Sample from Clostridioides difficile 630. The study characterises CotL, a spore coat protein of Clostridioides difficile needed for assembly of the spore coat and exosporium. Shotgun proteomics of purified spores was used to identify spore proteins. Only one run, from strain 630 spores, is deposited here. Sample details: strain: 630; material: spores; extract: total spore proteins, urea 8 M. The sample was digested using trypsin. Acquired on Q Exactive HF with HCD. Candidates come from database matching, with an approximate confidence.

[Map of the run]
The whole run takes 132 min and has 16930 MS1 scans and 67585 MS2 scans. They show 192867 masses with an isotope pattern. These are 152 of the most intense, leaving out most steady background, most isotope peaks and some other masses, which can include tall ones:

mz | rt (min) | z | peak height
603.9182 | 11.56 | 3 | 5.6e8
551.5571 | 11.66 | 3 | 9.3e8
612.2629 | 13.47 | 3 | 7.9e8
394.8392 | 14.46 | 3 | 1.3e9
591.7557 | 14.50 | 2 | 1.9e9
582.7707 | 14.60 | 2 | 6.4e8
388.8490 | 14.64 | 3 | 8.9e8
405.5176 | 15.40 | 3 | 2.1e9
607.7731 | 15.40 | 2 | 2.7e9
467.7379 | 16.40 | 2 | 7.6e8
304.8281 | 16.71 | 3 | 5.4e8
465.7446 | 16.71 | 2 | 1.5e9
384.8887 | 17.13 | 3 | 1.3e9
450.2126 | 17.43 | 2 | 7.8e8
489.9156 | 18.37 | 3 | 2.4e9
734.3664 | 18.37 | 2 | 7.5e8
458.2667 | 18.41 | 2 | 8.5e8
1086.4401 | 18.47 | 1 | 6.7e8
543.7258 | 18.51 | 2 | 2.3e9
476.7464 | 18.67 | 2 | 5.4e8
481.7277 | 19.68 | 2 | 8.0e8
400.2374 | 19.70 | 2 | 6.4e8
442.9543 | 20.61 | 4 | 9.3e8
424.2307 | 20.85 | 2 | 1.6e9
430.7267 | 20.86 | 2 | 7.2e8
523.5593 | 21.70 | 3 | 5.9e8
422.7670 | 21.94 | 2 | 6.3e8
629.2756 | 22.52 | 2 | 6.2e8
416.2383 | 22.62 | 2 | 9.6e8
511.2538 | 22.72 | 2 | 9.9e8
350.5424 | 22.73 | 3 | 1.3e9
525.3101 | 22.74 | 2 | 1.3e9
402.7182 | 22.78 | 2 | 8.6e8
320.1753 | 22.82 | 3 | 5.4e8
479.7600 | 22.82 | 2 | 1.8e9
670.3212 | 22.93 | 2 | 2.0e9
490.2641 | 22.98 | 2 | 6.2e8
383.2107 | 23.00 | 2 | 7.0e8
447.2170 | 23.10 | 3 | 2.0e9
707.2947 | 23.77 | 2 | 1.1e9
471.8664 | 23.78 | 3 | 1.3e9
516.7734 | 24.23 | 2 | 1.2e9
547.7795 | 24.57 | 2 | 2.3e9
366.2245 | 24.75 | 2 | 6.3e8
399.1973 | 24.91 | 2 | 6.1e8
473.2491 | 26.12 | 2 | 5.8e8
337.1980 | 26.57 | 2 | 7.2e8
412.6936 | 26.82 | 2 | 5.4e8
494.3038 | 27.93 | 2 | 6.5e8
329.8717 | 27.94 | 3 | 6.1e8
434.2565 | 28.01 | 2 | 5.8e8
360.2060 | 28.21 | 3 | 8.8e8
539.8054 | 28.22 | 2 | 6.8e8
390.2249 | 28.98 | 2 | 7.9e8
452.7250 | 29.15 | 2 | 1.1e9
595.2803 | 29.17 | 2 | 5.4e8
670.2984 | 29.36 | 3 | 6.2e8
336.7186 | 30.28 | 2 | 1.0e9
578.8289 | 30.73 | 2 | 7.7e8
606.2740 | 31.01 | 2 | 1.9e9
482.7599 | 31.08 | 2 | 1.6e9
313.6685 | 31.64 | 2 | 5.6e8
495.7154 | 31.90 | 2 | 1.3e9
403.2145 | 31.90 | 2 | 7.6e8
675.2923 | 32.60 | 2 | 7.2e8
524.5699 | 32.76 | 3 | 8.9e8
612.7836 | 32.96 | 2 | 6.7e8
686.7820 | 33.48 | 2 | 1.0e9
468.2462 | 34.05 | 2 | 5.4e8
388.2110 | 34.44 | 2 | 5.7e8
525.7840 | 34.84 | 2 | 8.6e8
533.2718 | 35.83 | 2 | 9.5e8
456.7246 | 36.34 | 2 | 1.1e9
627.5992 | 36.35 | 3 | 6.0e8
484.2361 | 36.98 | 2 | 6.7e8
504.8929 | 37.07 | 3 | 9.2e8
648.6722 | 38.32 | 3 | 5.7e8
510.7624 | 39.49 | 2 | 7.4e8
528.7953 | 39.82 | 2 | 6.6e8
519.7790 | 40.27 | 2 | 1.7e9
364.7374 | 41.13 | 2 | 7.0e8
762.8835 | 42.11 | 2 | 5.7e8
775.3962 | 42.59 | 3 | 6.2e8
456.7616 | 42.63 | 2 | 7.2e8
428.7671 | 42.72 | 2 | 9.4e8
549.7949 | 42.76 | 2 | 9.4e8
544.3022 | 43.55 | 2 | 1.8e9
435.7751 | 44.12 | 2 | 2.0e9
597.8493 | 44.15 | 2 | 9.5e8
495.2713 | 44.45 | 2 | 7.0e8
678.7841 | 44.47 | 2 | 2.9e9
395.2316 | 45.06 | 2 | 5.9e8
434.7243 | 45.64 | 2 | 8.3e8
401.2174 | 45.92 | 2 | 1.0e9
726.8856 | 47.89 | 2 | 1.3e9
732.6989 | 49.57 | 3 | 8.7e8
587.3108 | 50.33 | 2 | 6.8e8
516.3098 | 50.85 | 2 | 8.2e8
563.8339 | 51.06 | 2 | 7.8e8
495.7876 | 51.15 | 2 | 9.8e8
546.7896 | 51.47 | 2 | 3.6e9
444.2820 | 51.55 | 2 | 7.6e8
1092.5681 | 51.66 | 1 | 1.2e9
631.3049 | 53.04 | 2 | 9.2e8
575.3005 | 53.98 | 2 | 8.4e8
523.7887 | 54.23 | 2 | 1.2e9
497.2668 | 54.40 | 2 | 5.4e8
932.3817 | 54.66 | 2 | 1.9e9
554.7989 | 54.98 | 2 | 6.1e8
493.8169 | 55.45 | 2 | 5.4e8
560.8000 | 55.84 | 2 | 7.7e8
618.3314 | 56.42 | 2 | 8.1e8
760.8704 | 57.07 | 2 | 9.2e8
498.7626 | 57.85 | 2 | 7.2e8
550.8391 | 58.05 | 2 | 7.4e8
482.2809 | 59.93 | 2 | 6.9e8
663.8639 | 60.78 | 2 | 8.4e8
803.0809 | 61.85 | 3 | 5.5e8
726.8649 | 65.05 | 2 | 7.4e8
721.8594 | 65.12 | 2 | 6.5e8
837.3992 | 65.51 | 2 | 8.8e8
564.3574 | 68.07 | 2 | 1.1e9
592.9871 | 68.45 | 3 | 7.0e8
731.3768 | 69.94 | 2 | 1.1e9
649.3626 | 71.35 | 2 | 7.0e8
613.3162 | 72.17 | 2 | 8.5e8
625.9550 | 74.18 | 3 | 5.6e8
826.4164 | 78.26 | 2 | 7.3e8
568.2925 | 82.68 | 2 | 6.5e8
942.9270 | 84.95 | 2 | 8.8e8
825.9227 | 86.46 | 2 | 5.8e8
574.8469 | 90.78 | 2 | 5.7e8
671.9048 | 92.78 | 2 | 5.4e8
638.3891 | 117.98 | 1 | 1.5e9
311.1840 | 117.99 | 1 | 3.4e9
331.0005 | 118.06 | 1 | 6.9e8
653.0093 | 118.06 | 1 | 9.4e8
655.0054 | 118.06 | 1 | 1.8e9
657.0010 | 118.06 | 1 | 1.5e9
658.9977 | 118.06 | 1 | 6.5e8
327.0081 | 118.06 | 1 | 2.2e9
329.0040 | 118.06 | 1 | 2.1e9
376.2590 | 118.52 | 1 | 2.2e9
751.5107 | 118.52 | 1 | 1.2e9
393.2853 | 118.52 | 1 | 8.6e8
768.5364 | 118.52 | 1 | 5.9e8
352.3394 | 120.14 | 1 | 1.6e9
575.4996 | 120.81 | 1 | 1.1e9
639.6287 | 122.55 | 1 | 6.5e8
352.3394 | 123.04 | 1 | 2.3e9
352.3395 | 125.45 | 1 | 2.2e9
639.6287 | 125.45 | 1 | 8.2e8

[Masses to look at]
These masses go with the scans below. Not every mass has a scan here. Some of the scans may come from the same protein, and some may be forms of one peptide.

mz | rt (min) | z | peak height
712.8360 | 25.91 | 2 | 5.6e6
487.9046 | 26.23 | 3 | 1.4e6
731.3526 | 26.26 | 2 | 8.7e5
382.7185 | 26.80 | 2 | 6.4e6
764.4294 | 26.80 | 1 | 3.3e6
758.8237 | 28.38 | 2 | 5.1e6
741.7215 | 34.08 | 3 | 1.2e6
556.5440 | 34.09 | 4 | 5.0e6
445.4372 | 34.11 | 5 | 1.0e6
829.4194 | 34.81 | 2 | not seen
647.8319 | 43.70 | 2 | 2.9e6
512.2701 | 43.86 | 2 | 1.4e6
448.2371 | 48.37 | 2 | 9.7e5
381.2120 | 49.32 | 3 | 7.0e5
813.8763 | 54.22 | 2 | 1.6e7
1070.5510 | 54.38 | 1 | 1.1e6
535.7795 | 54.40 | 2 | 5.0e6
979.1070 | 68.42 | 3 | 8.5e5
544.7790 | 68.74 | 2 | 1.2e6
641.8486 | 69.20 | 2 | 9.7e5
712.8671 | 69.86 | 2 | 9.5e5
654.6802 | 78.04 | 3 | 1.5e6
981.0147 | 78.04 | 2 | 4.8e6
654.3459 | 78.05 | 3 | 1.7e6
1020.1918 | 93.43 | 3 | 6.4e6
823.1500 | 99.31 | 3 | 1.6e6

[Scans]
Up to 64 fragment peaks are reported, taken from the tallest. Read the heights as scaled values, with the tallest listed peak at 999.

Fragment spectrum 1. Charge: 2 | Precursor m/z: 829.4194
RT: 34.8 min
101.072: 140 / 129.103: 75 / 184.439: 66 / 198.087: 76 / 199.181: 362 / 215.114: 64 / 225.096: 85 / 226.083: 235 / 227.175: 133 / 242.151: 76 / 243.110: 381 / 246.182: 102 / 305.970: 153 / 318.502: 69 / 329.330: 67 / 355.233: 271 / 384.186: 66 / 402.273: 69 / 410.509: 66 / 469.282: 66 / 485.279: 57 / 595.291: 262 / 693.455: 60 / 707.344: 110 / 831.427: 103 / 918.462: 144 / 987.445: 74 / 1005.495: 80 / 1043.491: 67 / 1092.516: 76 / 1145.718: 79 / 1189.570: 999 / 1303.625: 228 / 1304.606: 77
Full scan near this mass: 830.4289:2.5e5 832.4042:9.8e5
Identified fragments:
246.182,y2 +VK
402.273,y4 +GV
831.427,y8
918.462,y9 +S
1005.495,y10 +S
1092.516,y11 +S
1189.570,y12 +P
595.291,y12²⁺
1303.625,y13 +N
227.175,b2 +LI
355.233,b3 +Q
469.282,b4 +N
129.103,y1-H2O
707.344,y14-H2O²⁺
199.181,a2
215.114,int(QN-CO)
242.151,int(IQ)
243.110,int(QN)
101.072,Imm-Q
Best hit: LIQNPSSSGNEEGVVK
Reliability: confident, 99%
Alternatives: n/a

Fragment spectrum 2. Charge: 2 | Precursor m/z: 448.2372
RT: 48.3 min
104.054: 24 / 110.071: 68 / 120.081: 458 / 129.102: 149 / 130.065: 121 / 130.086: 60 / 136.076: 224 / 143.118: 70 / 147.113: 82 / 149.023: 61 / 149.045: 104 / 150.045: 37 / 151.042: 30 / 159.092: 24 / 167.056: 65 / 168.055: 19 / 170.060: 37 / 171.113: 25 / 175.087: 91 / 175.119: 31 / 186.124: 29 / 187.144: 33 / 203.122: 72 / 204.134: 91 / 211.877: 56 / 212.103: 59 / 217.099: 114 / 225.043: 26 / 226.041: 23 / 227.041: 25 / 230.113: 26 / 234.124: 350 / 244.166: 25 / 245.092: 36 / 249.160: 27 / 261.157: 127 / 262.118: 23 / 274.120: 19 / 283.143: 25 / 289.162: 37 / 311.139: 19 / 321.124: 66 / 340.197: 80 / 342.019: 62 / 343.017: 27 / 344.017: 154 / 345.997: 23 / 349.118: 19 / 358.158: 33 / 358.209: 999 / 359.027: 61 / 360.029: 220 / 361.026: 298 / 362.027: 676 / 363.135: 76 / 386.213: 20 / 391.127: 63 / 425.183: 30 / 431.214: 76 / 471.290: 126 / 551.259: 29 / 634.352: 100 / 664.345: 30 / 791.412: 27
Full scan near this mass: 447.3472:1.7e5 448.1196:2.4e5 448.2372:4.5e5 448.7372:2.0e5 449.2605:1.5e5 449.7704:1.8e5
Identified fragments:
147.113,y1 +K
204.134,y2 +G
261.157,y3 +G
358.209,y4 +P
471.290,y5 +I
634.352,y6 +Y
262.118,b2 +NF
425.183,b3 +Y
129.102,y1-H2O
130.086,y1-NH3
186.124,y2-H2O
340.197,y4-H2O
245.092,b2-NH3
234.124,a2
212.103,int(PGG)
283.143,int(FY-CO)
311.139,int(FY)
120.081,Imm-F
136.076,Imm-Y
Best hit: NFYIPGGK
Reliability: confident, 99%
Alternatives: n/a

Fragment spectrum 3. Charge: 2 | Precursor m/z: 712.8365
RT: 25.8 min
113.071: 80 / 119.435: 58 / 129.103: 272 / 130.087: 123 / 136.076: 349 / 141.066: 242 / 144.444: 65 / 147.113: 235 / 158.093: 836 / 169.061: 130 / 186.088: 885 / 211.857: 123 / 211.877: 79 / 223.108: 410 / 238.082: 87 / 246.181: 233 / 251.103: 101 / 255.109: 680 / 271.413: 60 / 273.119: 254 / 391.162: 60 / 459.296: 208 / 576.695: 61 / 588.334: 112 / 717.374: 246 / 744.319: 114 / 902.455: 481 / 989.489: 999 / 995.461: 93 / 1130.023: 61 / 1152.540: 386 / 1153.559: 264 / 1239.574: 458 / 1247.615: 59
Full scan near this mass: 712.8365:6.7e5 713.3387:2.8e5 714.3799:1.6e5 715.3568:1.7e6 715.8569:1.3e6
Identified fragments:
147.113,y1 +K
246.181,y2 +V
459.296,y4 +NV
588.334,y5 +E
717.374,y6 +E
902.455,y8 +GQ
989.489,y9 +S
1152.540,y10 +Y
1239.574,y11 +S
186.088,b2 +NA
273.119,b3 +S
129.103,y1-H2O
130.087,y1-NH3
169.061,b2-NH3
255.109,b3-H2O
158.093,a2
223.108,int(SY-CO)
251.103,int(SY)
136.076,Imm-Y
Best hit: NASYSGQEENVVK
Reliability: confident, 99%
Alternatives: n/a

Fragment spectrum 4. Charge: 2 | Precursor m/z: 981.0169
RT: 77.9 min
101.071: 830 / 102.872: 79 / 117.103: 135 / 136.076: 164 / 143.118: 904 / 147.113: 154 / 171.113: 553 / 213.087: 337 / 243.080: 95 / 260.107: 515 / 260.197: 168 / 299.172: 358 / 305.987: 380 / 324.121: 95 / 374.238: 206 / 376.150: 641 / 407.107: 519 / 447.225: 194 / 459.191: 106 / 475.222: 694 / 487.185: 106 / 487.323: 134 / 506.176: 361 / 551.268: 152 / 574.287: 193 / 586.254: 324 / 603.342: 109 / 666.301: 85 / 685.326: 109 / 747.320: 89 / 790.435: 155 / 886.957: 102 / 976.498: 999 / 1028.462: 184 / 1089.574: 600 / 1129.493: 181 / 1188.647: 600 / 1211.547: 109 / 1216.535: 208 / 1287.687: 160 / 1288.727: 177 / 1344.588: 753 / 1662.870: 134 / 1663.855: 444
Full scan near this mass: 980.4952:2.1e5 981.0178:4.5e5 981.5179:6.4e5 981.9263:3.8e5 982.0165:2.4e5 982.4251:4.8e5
Identified fragments:
147.113,y1 +K
260.197,y2 +L
374.238,y3 +N
487.323,y4 +L
790.435,y7 +SSE
976.498,y9 +GE
1089.574,y10 +I
1188.647,y11 +V
1662.870,y15
171.113,b2 +AV
299.172,b3 +Q
886.957,y16-H2O²⁺
143.118,a2
376.150,int(PDY)
475.222,int(PDYV)
574.287,int(PDYVV)
101.071,Imm-Q
136.076,Imm-Y
Best hit: AVQPDYVVIGESSELNLK
Reliability: confident, 99%
Alternatives: n/a

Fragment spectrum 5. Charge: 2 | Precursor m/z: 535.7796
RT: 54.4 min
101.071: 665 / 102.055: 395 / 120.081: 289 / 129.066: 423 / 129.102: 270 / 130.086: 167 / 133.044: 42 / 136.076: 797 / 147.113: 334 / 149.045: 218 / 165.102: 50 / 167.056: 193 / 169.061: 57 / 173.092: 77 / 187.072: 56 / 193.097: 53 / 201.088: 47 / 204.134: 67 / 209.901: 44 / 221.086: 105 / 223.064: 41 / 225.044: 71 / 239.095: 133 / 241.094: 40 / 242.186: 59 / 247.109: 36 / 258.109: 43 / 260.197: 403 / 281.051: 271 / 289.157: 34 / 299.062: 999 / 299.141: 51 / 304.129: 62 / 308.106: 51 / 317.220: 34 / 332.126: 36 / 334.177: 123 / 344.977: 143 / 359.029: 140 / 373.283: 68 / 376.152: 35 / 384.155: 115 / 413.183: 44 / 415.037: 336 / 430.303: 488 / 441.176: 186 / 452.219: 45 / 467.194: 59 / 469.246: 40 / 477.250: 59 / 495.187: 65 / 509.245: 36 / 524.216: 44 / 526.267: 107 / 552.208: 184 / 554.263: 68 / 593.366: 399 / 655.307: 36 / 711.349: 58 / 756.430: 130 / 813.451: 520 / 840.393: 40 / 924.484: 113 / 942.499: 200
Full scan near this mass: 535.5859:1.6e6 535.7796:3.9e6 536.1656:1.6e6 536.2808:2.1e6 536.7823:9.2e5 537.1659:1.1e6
Identified fragments:
147.113,y1 +K
260.197,y2 +L
373.283,y3 +I
430.303,y4 +G
593.366,y5 +Y
756.430,y6 +Y
813.451,y7 +G
942.499,y8 +E
129.066,b2 +GA
258.109,b3 +E
129.102,y1-H2O
130.086,y1-NH3
242.186,y2-H2O
924.484,y8-H2O
101.071,a2
169.061,int(EG-H2O)
173.092,int(AE-CO)
187.072,int(EG)
201.088,int(AE)
334.177,int(YGI)
384.155,int(GYY)
441.176,int(GYYG)
102.055,Imm-E
136.076,Imm-Y
Best hit: GAEGYYGILK
Reliability: confident, 99%
Alternatives: n/a

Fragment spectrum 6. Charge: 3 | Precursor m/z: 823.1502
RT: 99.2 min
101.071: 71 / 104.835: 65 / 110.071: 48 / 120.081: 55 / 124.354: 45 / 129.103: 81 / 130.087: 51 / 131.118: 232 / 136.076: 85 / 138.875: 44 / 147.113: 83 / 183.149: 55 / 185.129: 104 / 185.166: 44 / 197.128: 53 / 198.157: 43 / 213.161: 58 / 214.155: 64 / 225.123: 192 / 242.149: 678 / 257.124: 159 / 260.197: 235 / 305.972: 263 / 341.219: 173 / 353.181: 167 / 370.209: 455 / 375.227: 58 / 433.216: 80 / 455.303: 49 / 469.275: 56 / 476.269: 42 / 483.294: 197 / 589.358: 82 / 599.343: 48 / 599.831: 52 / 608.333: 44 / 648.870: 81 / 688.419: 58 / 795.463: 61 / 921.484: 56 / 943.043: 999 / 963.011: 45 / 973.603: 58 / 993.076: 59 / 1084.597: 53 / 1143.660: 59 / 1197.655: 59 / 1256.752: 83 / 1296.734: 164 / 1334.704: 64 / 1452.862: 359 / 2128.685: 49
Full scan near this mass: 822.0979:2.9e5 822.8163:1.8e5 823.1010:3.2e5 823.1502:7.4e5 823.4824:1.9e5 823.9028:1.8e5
Identified fragments:
147.113,y1 +K
260.197,y2 +I
375.227,y3 +D
476.269,y4 +T
589.358,y5 +L
688.419,y6 +V
1143.660,y11
1256.752,y12 +L
1452.862,y14 +PV
795.463,y15²⁺ +H
943.043,y18²⁺ +PPT
242.149,b2 +IQ
370.209,b3 +Q
483.294,b4 +L
129.103,y1-H2O
130.087,y1-NH3
225.123,b2-NH3
353.181,b3-NH3
214.155,a2
185.166,int(LV-CO)
197.128,int(VP)
213.161,int(LV)
257.124,int(QQ)
341.219,int(QLV)
433.216,int(PPTH)
469.275,int(QQLV)
101.071,Imm-Q
110.071,Imm-H
Best hit: IQQLVPPTHPVLGDGILVLTDIK with an M+1 precursor
Reliability: confident, 99%
Alternatives: n/a

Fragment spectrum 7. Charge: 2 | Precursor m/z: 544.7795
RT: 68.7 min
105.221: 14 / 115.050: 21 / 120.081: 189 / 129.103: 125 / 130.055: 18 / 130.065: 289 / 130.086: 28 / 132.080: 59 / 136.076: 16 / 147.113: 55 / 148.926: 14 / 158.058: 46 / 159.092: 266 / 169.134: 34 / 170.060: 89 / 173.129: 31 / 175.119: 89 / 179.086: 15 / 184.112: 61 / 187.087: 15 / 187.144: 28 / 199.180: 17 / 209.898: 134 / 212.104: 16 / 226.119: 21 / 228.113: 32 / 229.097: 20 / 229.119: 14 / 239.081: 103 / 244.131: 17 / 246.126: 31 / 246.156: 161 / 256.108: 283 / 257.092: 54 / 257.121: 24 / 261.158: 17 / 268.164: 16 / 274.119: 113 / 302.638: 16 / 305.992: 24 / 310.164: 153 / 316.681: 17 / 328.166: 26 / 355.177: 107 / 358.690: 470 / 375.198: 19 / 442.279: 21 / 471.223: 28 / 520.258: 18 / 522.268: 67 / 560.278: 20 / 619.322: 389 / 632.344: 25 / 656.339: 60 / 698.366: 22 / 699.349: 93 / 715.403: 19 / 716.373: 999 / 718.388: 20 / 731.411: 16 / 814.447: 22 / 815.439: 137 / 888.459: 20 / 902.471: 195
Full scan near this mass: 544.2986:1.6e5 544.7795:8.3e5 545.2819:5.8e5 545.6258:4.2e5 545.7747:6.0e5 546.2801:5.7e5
Identified fragments:
175.119,y1 +R
246.156,y2 +A
375.198,y3 +E
522.268,y4 +F
619.322,y5 +P
310.164,y5²⁺
716.373,y6 +P
358.690,y6²⁺
815.439,y7 +V
902.471,y8 +S
274.119,b2 +WS
698.366,y6-H2O
699.349,y6-NH3
256.108,b2-H2O
355.177,b3-H2O
246.126,a2
471.223,int(PPFE)
120.081,Imm-F
159.092,Imm-W
Best hit: WSVPPFEAR
Reliability: confident, 99%
Alternatives: n/a

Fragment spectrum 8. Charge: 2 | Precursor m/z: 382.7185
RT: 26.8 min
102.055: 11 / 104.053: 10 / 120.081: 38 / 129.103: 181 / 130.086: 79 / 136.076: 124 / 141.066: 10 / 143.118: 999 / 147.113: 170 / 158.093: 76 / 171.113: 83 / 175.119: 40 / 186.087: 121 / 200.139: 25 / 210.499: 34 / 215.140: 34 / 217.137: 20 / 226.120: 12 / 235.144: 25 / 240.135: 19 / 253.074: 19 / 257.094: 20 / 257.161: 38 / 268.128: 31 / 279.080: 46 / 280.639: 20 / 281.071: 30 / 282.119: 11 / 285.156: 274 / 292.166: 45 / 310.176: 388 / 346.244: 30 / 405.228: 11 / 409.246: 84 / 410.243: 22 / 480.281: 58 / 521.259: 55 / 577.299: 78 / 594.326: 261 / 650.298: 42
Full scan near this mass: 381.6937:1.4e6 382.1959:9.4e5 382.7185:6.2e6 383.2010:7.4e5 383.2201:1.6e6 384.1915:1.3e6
Identified fragments:
147.113,y1 +K
310.176,y2 +Y
409.246,y3 +V
480.281,y4 +A
594.326,y5 +N
171.113,b2 +GI
285.156,b3 +N
129.103,y1-H2O
130.086,y1-NH3
292.166,y2-H2O
577.299,y5-NH3
268.128,b3-NH3
143.118,a2
257.161,a3
158.093,int(NA-CO)
186.087,int(NA)
136.076,Imm-Y
Best hit: GINAVYK
Reliability: confident, 99%
Alternatives: n/a

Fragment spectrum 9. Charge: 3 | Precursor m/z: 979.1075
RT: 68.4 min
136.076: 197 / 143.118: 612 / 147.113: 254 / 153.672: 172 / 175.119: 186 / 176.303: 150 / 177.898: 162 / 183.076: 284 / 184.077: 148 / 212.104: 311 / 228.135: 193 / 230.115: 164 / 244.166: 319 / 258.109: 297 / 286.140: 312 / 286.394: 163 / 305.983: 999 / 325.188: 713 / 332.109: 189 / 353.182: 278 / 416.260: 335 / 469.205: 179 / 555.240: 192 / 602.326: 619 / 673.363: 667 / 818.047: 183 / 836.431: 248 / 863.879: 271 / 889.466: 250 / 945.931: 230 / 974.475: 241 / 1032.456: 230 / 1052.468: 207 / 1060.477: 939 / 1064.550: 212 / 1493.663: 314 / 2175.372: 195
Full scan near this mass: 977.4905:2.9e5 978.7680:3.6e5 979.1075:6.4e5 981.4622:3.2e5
Identified fragments:
175.119,y1 +R
416.260,y4 +AGI
602.326,y6 +GE
673.363,y7 +A
836.431,y8 +Y
863.879,y16²⁺
258.109,b3 +EAG
183.076,b2-H2O
353.182,b4-H2O
555.240,b6-H2O
230.115,a3
286.140,int(GID)
332.109,int(DSE)
136.076,Imm-Y
Best hit: EAGIDSEITQYSFC(cam)TNGSHYAGEAGIR with an M+2 precursor
Reliability: likely, 70%
Alternatives: EAGIDSEITQYSFC(cam)TN(deam)GSHYAGEAGIR with an M+1 precursor - unlikely, 15%

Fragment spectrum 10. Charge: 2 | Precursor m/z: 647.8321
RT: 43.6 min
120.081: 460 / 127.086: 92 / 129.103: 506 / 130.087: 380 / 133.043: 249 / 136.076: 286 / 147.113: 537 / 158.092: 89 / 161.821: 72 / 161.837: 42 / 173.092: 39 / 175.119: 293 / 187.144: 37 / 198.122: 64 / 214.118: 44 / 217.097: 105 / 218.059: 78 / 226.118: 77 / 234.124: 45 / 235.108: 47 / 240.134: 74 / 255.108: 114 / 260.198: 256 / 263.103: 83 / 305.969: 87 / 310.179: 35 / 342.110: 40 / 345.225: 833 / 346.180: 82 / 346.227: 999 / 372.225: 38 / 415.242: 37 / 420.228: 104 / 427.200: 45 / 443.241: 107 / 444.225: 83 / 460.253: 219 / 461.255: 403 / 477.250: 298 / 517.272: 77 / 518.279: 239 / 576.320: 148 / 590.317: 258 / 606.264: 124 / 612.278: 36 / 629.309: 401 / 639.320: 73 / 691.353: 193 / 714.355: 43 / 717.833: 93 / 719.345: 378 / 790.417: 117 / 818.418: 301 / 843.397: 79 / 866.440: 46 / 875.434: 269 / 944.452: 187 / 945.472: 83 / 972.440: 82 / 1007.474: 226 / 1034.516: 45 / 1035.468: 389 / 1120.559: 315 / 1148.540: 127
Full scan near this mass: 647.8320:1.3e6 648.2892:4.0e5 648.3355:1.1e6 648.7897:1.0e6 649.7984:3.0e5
Identified fragments:
147.113,y1 +K
260.198,y2 +I
420.228,y3 +C(cam)
477.250,y4 +G
576.320,y5 +V
590.317,y10²⁺
606.264,b5
719.345,b6 +I
818.418,b7 +V
875.434,b8 +G
1035.468,b9 +C(cam)
1148.540,b10 +I
129.103,y1-H2O
130.087,y1-NH3
255.108,b2-NH3
691.353,a6
790.417,a7
1007.474,a9
1120.559,a10
639.320,precursor-NH3²⁺
133.043,Imm-C(cam)
136.076,Imm-Y
Best hit: DRYGNIVGC(cam)IK
Reliability: confident, 99%
Alternatives: n/a

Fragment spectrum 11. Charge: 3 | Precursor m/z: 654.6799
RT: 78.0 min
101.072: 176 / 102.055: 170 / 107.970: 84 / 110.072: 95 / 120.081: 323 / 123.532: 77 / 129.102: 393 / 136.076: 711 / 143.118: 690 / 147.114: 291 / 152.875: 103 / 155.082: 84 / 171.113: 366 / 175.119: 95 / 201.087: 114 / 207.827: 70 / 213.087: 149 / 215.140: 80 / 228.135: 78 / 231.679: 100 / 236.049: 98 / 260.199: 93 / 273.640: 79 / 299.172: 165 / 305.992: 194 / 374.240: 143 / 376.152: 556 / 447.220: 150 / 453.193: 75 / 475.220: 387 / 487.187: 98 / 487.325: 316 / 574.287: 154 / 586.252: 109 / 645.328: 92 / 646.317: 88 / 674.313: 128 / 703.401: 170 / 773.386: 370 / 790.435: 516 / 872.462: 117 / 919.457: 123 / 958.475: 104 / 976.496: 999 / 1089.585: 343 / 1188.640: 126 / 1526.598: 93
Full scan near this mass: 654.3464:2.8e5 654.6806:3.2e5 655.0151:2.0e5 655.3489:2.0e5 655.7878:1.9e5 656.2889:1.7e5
Identified fragments:
147.114,y1 +K
260.199,y2 +L
374.240,y3 +N
487.325,y4 +L
703.401,y6 +SE
790.435,y7 +S
976.496,y9 +GE
1089.585,y10 +I
1188.640,y11 +V
171.113,b2 +AV
299.172,b3 +Q
674.313,b6 +PDY
773.386,b7 +V
872.462,b8 +V
129.102,y1-H2O
958.475,y9-H2O
143.118,a2
646.317,a6
213.087,int(PD)
228.135,int(VQ)
376.152,int(PDY)
475.220,int(PDYV)
574.287,int(PDYVV)
101.072,Imm-Q
102.055,Imm-E
136.076,Imm-Y
Best hit: AVQPDYVVIGESSELNLK with an M+1 precursor
Reliability: confident, 99%
Alternatives: n/a

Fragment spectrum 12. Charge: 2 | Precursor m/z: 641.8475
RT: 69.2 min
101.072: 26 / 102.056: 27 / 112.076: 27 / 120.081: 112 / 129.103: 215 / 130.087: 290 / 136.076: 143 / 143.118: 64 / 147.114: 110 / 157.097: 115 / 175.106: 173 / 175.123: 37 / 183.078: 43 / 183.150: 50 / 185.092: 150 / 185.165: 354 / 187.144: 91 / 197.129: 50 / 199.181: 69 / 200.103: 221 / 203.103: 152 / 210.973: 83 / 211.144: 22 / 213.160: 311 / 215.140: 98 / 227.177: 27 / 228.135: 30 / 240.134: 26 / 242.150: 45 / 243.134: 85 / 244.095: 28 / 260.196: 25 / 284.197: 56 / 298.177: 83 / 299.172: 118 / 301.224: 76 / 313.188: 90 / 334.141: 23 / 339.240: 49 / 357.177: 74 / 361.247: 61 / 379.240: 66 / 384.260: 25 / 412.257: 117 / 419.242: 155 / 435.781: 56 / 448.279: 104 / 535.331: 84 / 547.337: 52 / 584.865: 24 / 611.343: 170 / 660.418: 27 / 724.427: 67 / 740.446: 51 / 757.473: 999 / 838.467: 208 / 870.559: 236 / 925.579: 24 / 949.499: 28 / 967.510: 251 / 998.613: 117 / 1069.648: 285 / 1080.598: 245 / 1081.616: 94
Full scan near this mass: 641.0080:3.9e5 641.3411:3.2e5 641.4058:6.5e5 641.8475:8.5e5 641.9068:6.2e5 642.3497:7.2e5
Identified fragments:
147.114,y1 +K
260.196,y2 +L
361.247,y3 +T
448.279,y4 +S
611.343,y5 +Y
724.427,y6 +L
838.467,y7 +N
967.510,y8 +E
1080.598,y9 +L
203.103,b2 +TT
129.103,y1-H2O
130.087,y1-NH3
949.499,y8-H2O
185.092,b2-H2O
298.177,b3-H2O
175.106,a2
357.177,int(LEN)
102.056,Imm-E
136.076,Imm-Y
Best hit: TTLENLYSTLK
Reliability: confident, 99%
Alternatives: n/a
Probably mixed in: LVAQLPIKPFR (2+), giving b2 213.160, b3 284.197, b4 412.257, y3 419.242, y4 547.337, y5 660.418, y6 757.473, y7 870.559, y8 998.613

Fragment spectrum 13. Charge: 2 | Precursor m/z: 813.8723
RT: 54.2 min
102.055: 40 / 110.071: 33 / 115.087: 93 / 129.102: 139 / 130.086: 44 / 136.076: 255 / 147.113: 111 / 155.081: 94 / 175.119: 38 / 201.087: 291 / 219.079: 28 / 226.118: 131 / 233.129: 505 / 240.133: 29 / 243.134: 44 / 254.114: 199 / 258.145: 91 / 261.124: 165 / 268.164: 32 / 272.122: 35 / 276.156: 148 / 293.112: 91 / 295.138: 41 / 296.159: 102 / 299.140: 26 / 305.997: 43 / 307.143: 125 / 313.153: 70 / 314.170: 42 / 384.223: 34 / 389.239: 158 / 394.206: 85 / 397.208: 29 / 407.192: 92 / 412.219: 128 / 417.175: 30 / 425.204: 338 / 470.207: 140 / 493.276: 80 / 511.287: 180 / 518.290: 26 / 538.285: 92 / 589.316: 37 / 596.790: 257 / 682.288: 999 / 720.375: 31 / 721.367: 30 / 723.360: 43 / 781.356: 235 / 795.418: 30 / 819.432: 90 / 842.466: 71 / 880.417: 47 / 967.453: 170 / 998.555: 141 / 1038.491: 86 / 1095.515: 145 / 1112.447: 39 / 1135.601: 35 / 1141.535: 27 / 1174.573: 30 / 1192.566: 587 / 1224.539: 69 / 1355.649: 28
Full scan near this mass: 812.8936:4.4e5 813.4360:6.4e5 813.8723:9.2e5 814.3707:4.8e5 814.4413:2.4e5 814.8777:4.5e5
Identified fragments:
147.113,y1 +K
307.143,y2 +C(cam)
470.207,y3 +Y
682.288,y5 +PD
781.356,y6 +V
880.417,y7 +V
967.453,y8 +S
1038.491,y9 +A
1095.515,y10 +G
1192.566,y11 +P
596.790,y11²⁺
272.122,b3 +SSP
129.102,y1-H2O
130.086,y1-NH3
254.114,b3-H2O
417.175,b4-H2O
155.081,int(PG)
226.118,int(PGA)
233.129,int(PY-CO)
240.133,int(ASV-H2O)
258.145,int(ASV)
261.124,int(PY)
412.219,int(PGASV)
511.287,int(PGASVV)
136.076,Imm-Y
Best hit: SSPYPGASVVPDYC(cam)K
Reliability: probable, 90%
Alternatives: n/a

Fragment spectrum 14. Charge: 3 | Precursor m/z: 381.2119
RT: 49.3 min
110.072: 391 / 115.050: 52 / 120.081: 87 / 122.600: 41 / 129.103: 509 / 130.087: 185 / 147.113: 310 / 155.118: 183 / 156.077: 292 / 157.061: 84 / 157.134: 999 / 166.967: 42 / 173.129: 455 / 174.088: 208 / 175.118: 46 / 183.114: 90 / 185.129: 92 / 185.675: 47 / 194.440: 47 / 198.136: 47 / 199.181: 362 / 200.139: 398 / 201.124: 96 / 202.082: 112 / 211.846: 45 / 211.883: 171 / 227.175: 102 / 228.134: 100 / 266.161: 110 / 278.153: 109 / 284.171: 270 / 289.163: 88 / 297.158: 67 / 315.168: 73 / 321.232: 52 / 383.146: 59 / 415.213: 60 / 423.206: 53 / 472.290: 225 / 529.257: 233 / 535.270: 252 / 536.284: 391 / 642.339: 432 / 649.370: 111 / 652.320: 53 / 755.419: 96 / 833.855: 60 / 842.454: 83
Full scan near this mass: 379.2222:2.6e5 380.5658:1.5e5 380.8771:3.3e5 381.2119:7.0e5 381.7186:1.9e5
Identified fragments:
147.113,y1 +K
284.171,y2 +H
415.213,y3 +M
529.257,y4 +N
642.339,y5 +L
755.419,y6 +L
842.454,y7 +S
185.129,b2 +AL
129.103,y1-H2O
130.087,y1-NH3
266.161,y2-H2O
157.134,a2
297.158,int(LNS-H2O)
315.168,int(LNS)
110.072,Imm-H
Best hit: ALNSLLNMHK with an M+1 precursor
Reliability: confident, 99%
Alternatives: n/a

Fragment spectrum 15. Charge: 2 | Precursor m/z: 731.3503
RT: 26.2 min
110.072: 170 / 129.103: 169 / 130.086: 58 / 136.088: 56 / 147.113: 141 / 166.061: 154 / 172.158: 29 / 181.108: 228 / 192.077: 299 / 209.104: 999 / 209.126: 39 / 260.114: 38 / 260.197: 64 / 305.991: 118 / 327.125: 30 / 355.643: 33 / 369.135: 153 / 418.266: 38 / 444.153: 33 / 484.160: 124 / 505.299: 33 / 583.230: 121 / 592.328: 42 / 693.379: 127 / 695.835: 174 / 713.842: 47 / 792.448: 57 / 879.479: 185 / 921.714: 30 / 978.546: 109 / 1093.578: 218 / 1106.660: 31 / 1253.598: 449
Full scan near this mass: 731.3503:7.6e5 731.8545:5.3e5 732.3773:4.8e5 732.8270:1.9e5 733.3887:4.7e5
Identified fragments:
147.113,y1 +K
260.197,y2 +I
418.266,y4 +SA
505.299,y5 +S
592.328,y6 +S
693.379,y7 +T
792.448,y8 +V
879.479,y9 +S
978.546,y10 +V
1093.578,y11 +D
1253.598,y12 +C(cam)
695.835,y13²⁺ +H
209.104,b2 +AH
369.135,b3 +C(cam)
484.160,b4 +D
583.230,b5 +V
129.103,y1-H2O
130.086,y1-NH3
181.108,a2
110.072,Imm-H
Best hit: AHC(cam)DVSVTSSSAIK
Reliability: confident, 99%
Alternatives: n/a

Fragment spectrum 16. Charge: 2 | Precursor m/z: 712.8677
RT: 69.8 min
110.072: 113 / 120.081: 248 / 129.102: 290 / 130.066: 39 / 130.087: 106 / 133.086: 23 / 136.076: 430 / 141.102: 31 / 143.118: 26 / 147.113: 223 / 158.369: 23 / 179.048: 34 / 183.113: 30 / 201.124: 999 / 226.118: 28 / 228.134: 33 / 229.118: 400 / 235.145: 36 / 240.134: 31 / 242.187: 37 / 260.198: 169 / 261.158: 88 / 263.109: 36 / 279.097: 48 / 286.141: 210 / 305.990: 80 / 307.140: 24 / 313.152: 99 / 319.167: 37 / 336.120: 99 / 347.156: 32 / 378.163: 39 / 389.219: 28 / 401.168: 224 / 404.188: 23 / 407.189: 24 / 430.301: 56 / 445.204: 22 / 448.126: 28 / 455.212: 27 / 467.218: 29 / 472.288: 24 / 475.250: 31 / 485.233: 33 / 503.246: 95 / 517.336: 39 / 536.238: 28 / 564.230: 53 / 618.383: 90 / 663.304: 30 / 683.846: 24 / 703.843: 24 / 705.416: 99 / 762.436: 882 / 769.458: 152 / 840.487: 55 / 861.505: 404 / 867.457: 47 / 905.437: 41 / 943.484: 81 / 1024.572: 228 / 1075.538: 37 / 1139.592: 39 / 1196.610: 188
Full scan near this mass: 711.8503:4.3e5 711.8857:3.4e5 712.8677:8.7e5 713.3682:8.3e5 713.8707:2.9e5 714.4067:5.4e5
Identified fragments:
147.113,y1 +K
260.198,y2 +I
430.301,y4 +GI
517.336,y5 +S
618.383,y6 +T
705.416,y7 +S
762.436,y8 +G
861.505,y9 +V
1024.572,y10 +Y
1139.592,y11 +D
1196.610,y12 +G
229.118,b2 +DL
286.141,b3 +G
401.168,b4 +D
564.230,b5 +Y
663.304,b6 +V
129.102,y1-H2O
130.087,y1-NH3
242.187,y2-H2O
201.124,a2
536.238,a5
279.097,int(DY)
336.120,int(GDY)
378.163,int(DYV)
136.076,Imm-Y
Best hit: DLGDYVGSTSGIIK
Reliability: confident, 99%
Alternatives: n/a

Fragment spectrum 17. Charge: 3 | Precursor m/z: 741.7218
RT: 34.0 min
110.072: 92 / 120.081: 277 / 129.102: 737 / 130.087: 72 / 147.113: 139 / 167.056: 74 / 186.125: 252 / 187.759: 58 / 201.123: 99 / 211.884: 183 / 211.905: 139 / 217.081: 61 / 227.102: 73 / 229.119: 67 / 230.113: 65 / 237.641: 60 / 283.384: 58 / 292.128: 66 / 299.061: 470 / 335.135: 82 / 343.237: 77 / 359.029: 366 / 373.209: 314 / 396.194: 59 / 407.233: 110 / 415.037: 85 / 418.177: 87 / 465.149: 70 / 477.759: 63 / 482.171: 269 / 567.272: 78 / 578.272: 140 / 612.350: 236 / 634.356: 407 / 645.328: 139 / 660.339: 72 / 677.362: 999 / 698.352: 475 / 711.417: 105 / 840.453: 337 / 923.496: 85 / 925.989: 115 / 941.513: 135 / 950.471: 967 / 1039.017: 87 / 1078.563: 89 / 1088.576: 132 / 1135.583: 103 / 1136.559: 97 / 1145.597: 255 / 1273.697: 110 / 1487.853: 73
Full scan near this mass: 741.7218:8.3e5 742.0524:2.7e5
Identified fragments:
147.113,y1 +K
373.209,y3 +PE
645.328,y6 +SAN
950.471,y9 +PAH
1078.563,y10 +K
1135.583,y11 +G
612.350,b6
711.417,b7 +V
840.453,b8 +E
941.513,b9 +T
1088.576,b10 +F
1145.597,b11 +G
1273.697,b12 +K
925.989,b18²⁺
1039.017,b20²⁺ +PE
129.102,y1-H2O
130.087,y1-NH3
923.496,b9-H2O
677.362,b13-NH3²⁺
186.125,int(GK)
201.123,int(VE-CO)
227.102,int(PE)
229.119,int(VE)
578.272,int(PAHSAN)
110.072,Imm-H
120.081,Imm-F
Best hit: GRGEIVVETFGKPAHSANPEK
Reliability: confident, 99%
Alternatives: n/a

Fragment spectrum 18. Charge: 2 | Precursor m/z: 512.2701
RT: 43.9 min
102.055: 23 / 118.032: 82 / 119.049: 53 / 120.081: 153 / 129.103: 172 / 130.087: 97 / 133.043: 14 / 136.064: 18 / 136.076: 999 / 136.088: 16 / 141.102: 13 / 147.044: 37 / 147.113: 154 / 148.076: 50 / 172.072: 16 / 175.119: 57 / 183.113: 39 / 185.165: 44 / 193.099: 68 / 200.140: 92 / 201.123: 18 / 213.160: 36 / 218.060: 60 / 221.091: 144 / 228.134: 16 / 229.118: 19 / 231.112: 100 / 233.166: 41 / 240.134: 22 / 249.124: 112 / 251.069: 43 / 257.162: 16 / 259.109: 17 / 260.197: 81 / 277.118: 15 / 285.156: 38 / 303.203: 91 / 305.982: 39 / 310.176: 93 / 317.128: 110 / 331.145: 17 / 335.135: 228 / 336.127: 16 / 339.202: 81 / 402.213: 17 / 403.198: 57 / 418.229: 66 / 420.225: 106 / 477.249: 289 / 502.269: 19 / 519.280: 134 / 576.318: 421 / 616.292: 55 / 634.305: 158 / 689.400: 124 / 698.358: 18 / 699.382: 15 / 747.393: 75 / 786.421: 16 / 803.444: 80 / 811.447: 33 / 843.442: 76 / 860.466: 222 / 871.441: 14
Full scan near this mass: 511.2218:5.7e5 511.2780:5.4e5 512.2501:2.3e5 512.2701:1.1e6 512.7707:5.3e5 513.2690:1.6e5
Compared with scan 10, this peptide measures about 271.12 Da lighter. Shared peaks include scan 10's y1, y2, y3, y4 and y5. Shifted by that mass: scan 10's b5 to 335.135 (b3 here).
Identified fragments:
147.113,y1 +K
260.197,y2 +I
420.225,y3 +C(cam)
477.249,y4 +G
576.318,y5 +V
689.400,y6 +I
803.444,y7 +N
860.466,y8 +G
221.091,b2 +YG
335.135,b3 +N
129.103,y1-H2O
130.087,y1-NH3
402.213,y3-H2O
403.198,y3-NH3
786.421,y7-NH3
843.442,y8-NH3
317.128,b3-H2O
193.099,a2
172.072,int(GN)
185.165,int(IV-CO)
200.140,int(NI-CO)
213.160,int(IV)
218.060,int(GC(cam))
228.134,int(NI)
285.156,int(GNI)
331.145,int(GC(cam)I)
133.043,Imm-C(cam)
136.076,Imm-Y
Best hit: YGNIVGC(cam)IK
Reliability: confident, 99%
Alternatives: n/a

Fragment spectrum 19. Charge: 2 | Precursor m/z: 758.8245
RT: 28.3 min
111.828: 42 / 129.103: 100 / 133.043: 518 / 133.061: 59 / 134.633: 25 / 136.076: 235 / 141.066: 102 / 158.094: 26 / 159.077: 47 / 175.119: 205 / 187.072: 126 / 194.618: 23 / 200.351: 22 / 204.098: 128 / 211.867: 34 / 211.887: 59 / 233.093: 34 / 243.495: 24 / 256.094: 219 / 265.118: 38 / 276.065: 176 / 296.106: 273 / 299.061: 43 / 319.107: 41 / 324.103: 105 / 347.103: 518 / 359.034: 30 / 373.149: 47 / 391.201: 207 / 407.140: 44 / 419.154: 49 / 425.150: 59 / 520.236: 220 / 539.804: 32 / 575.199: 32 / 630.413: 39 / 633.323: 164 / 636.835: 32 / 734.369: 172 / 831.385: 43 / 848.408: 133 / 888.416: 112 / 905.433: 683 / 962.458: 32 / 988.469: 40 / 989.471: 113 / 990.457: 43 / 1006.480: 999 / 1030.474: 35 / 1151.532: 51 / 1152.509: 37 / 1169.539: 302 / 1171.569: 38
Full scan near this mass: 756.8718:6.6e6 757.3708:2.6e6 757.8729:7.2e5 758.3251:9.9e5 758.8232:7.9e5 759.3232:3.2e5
Identified fragments:
175.119,y1 +R
520.236,y4 +ESE
633.323,y5 +I
734.369,y6 +T
848.408,y7 +N
905.433,y8 +G
1006.480,y9 +T
1169.539,y10 +Y
187.072,b2 +AD
347.103,b3 +C(cam)
158.094,y1-NH3
831.385,y7-NH3
988.469,y9-H2O
1151.532,y10-H2O
1152.509,y10-NH3
159.077,a2
319.107,a3
265.118,int(YT)
276.065,int(DC(cam))
296.106,int(C(cam)Y-CO)
324.103,int(C(cam)Y)
407.140,int(C(cam)YT-H2O)
425.150,int(C(cam)YT)
133.043,Imm-C(cam)
136.076,Imm-Y
989.471,y9-H2O iso1
Best hit: ADC(cam)YTGNTIESER with an M+1 precursor
Reliability: confident, 99%
Alternatives: n/a

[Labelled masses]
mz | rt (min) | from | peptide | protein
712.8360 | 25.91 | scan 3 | NASYSGQEENVVK | Peptidase, M20 family (Q181U8)
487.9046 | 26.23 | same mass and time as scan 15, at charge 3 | AHC(cam)DVSVTSSSAIK | nadA
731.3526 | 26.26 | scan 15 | AHC(cam)DVSVTSSSAIK | nadA
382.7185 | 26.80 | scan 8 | GINAVYK | Peptidase, M20 family (Q181U8)
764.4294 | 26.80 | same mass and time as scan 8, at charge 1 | GINAVYK | Peptidase, M20 family (Q181U8)
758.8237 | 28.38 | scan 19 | ADC(cam)YTGNTIESER with an M+1 precursor | Peptidase, M20 family (Q181U8)
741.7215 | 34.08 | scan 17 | GRGEIVVETFGKPAHSANPEK | Peptidase, M20 family (Q181U8)
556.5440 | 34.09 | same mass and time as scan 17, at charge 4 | GRGEIVVETFGKPAHSANPEK | Peptidase, M20 family (Q181U8)
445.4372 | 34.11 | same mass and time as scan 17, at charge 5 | GRGEIVVETFGKPAHSANPEK | Peptidase, M20 family (Q181U8)
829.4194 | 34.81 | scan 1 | LIQNPSSSGNEEGVVK | a variant or close relative of Peptidase, M20 family (Q181U8)
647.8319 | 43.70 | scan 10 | DRYGNIVGC(cam)IK | Peptidase, M20 family (Q181U8)
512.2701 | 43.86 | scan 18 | YGNIVGC(cam)IK | Peptidase, M20 family (Q181U8)
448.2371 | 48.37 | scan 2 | NFYIPGGK | nadA
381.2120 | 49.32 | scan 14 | ALNSLLNMHK with an M+1 precursor | nadA
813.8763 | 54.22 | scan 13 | SSPYPGASVVPDYC(cam)K | Peptidase, M20 family (Q181U8)
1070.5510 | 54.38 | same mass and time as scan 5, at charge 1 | GAEGYYGILK | Peptidase, M20 family (Q181U8)
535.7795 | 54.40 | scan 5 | GAEGYYGILK | Peptidase, M20 family (Q181U8)
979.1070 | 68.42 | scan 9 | EAGIDSEITQYSFC(cam)TNGSHYAGEAGIR with an M+2 precursor (uncertain) | Peptidase, M20 family (Q181U8)
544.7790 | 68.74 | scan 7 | WSVPPFEAR | Peptidase, M20 family (Q181U8)
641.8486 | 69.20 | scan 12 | TTLENLYSTLK | nadA
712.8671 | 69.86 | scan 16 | DLGDYVGSTSGIIK | nadA
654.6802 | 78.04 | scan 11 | AVQPDYVVIGESSELNLK with an M+1 precursor | Peptidase, M20 family (Q181U8)
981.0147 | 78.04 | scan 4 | AVQPDYVVIGESSELNLK | Peptidase, M20 family (Q181U8)
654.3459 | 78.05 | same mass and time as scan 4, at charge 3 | AVQPDYVVIGESSELNLK | Peptidase, M20 family (Q181U8)
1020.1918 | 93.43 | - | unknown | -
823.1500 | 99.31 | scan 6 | IQQLVPPTHPVLGDGILVLTDIK with an M+1 precursor | Peptidase, M20 family (Q181U8)

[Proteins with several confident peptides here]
- Scans 1, 3, 4, 5, 6, 7, 8, 9, 10, 11, 13, 17, 18 and 19: 13 peptides of Peptidase, M20 family (CD630_31830, Q181U8) or of its close relatives.
- Scans 2, 12, 14, 15 and 16: 5 peptides of Quinolinate synthase (nadA, Q185P4). These scans cover residues 120-133, 206-219, 249-256, 265-275 and 291-300 of its 304 residues.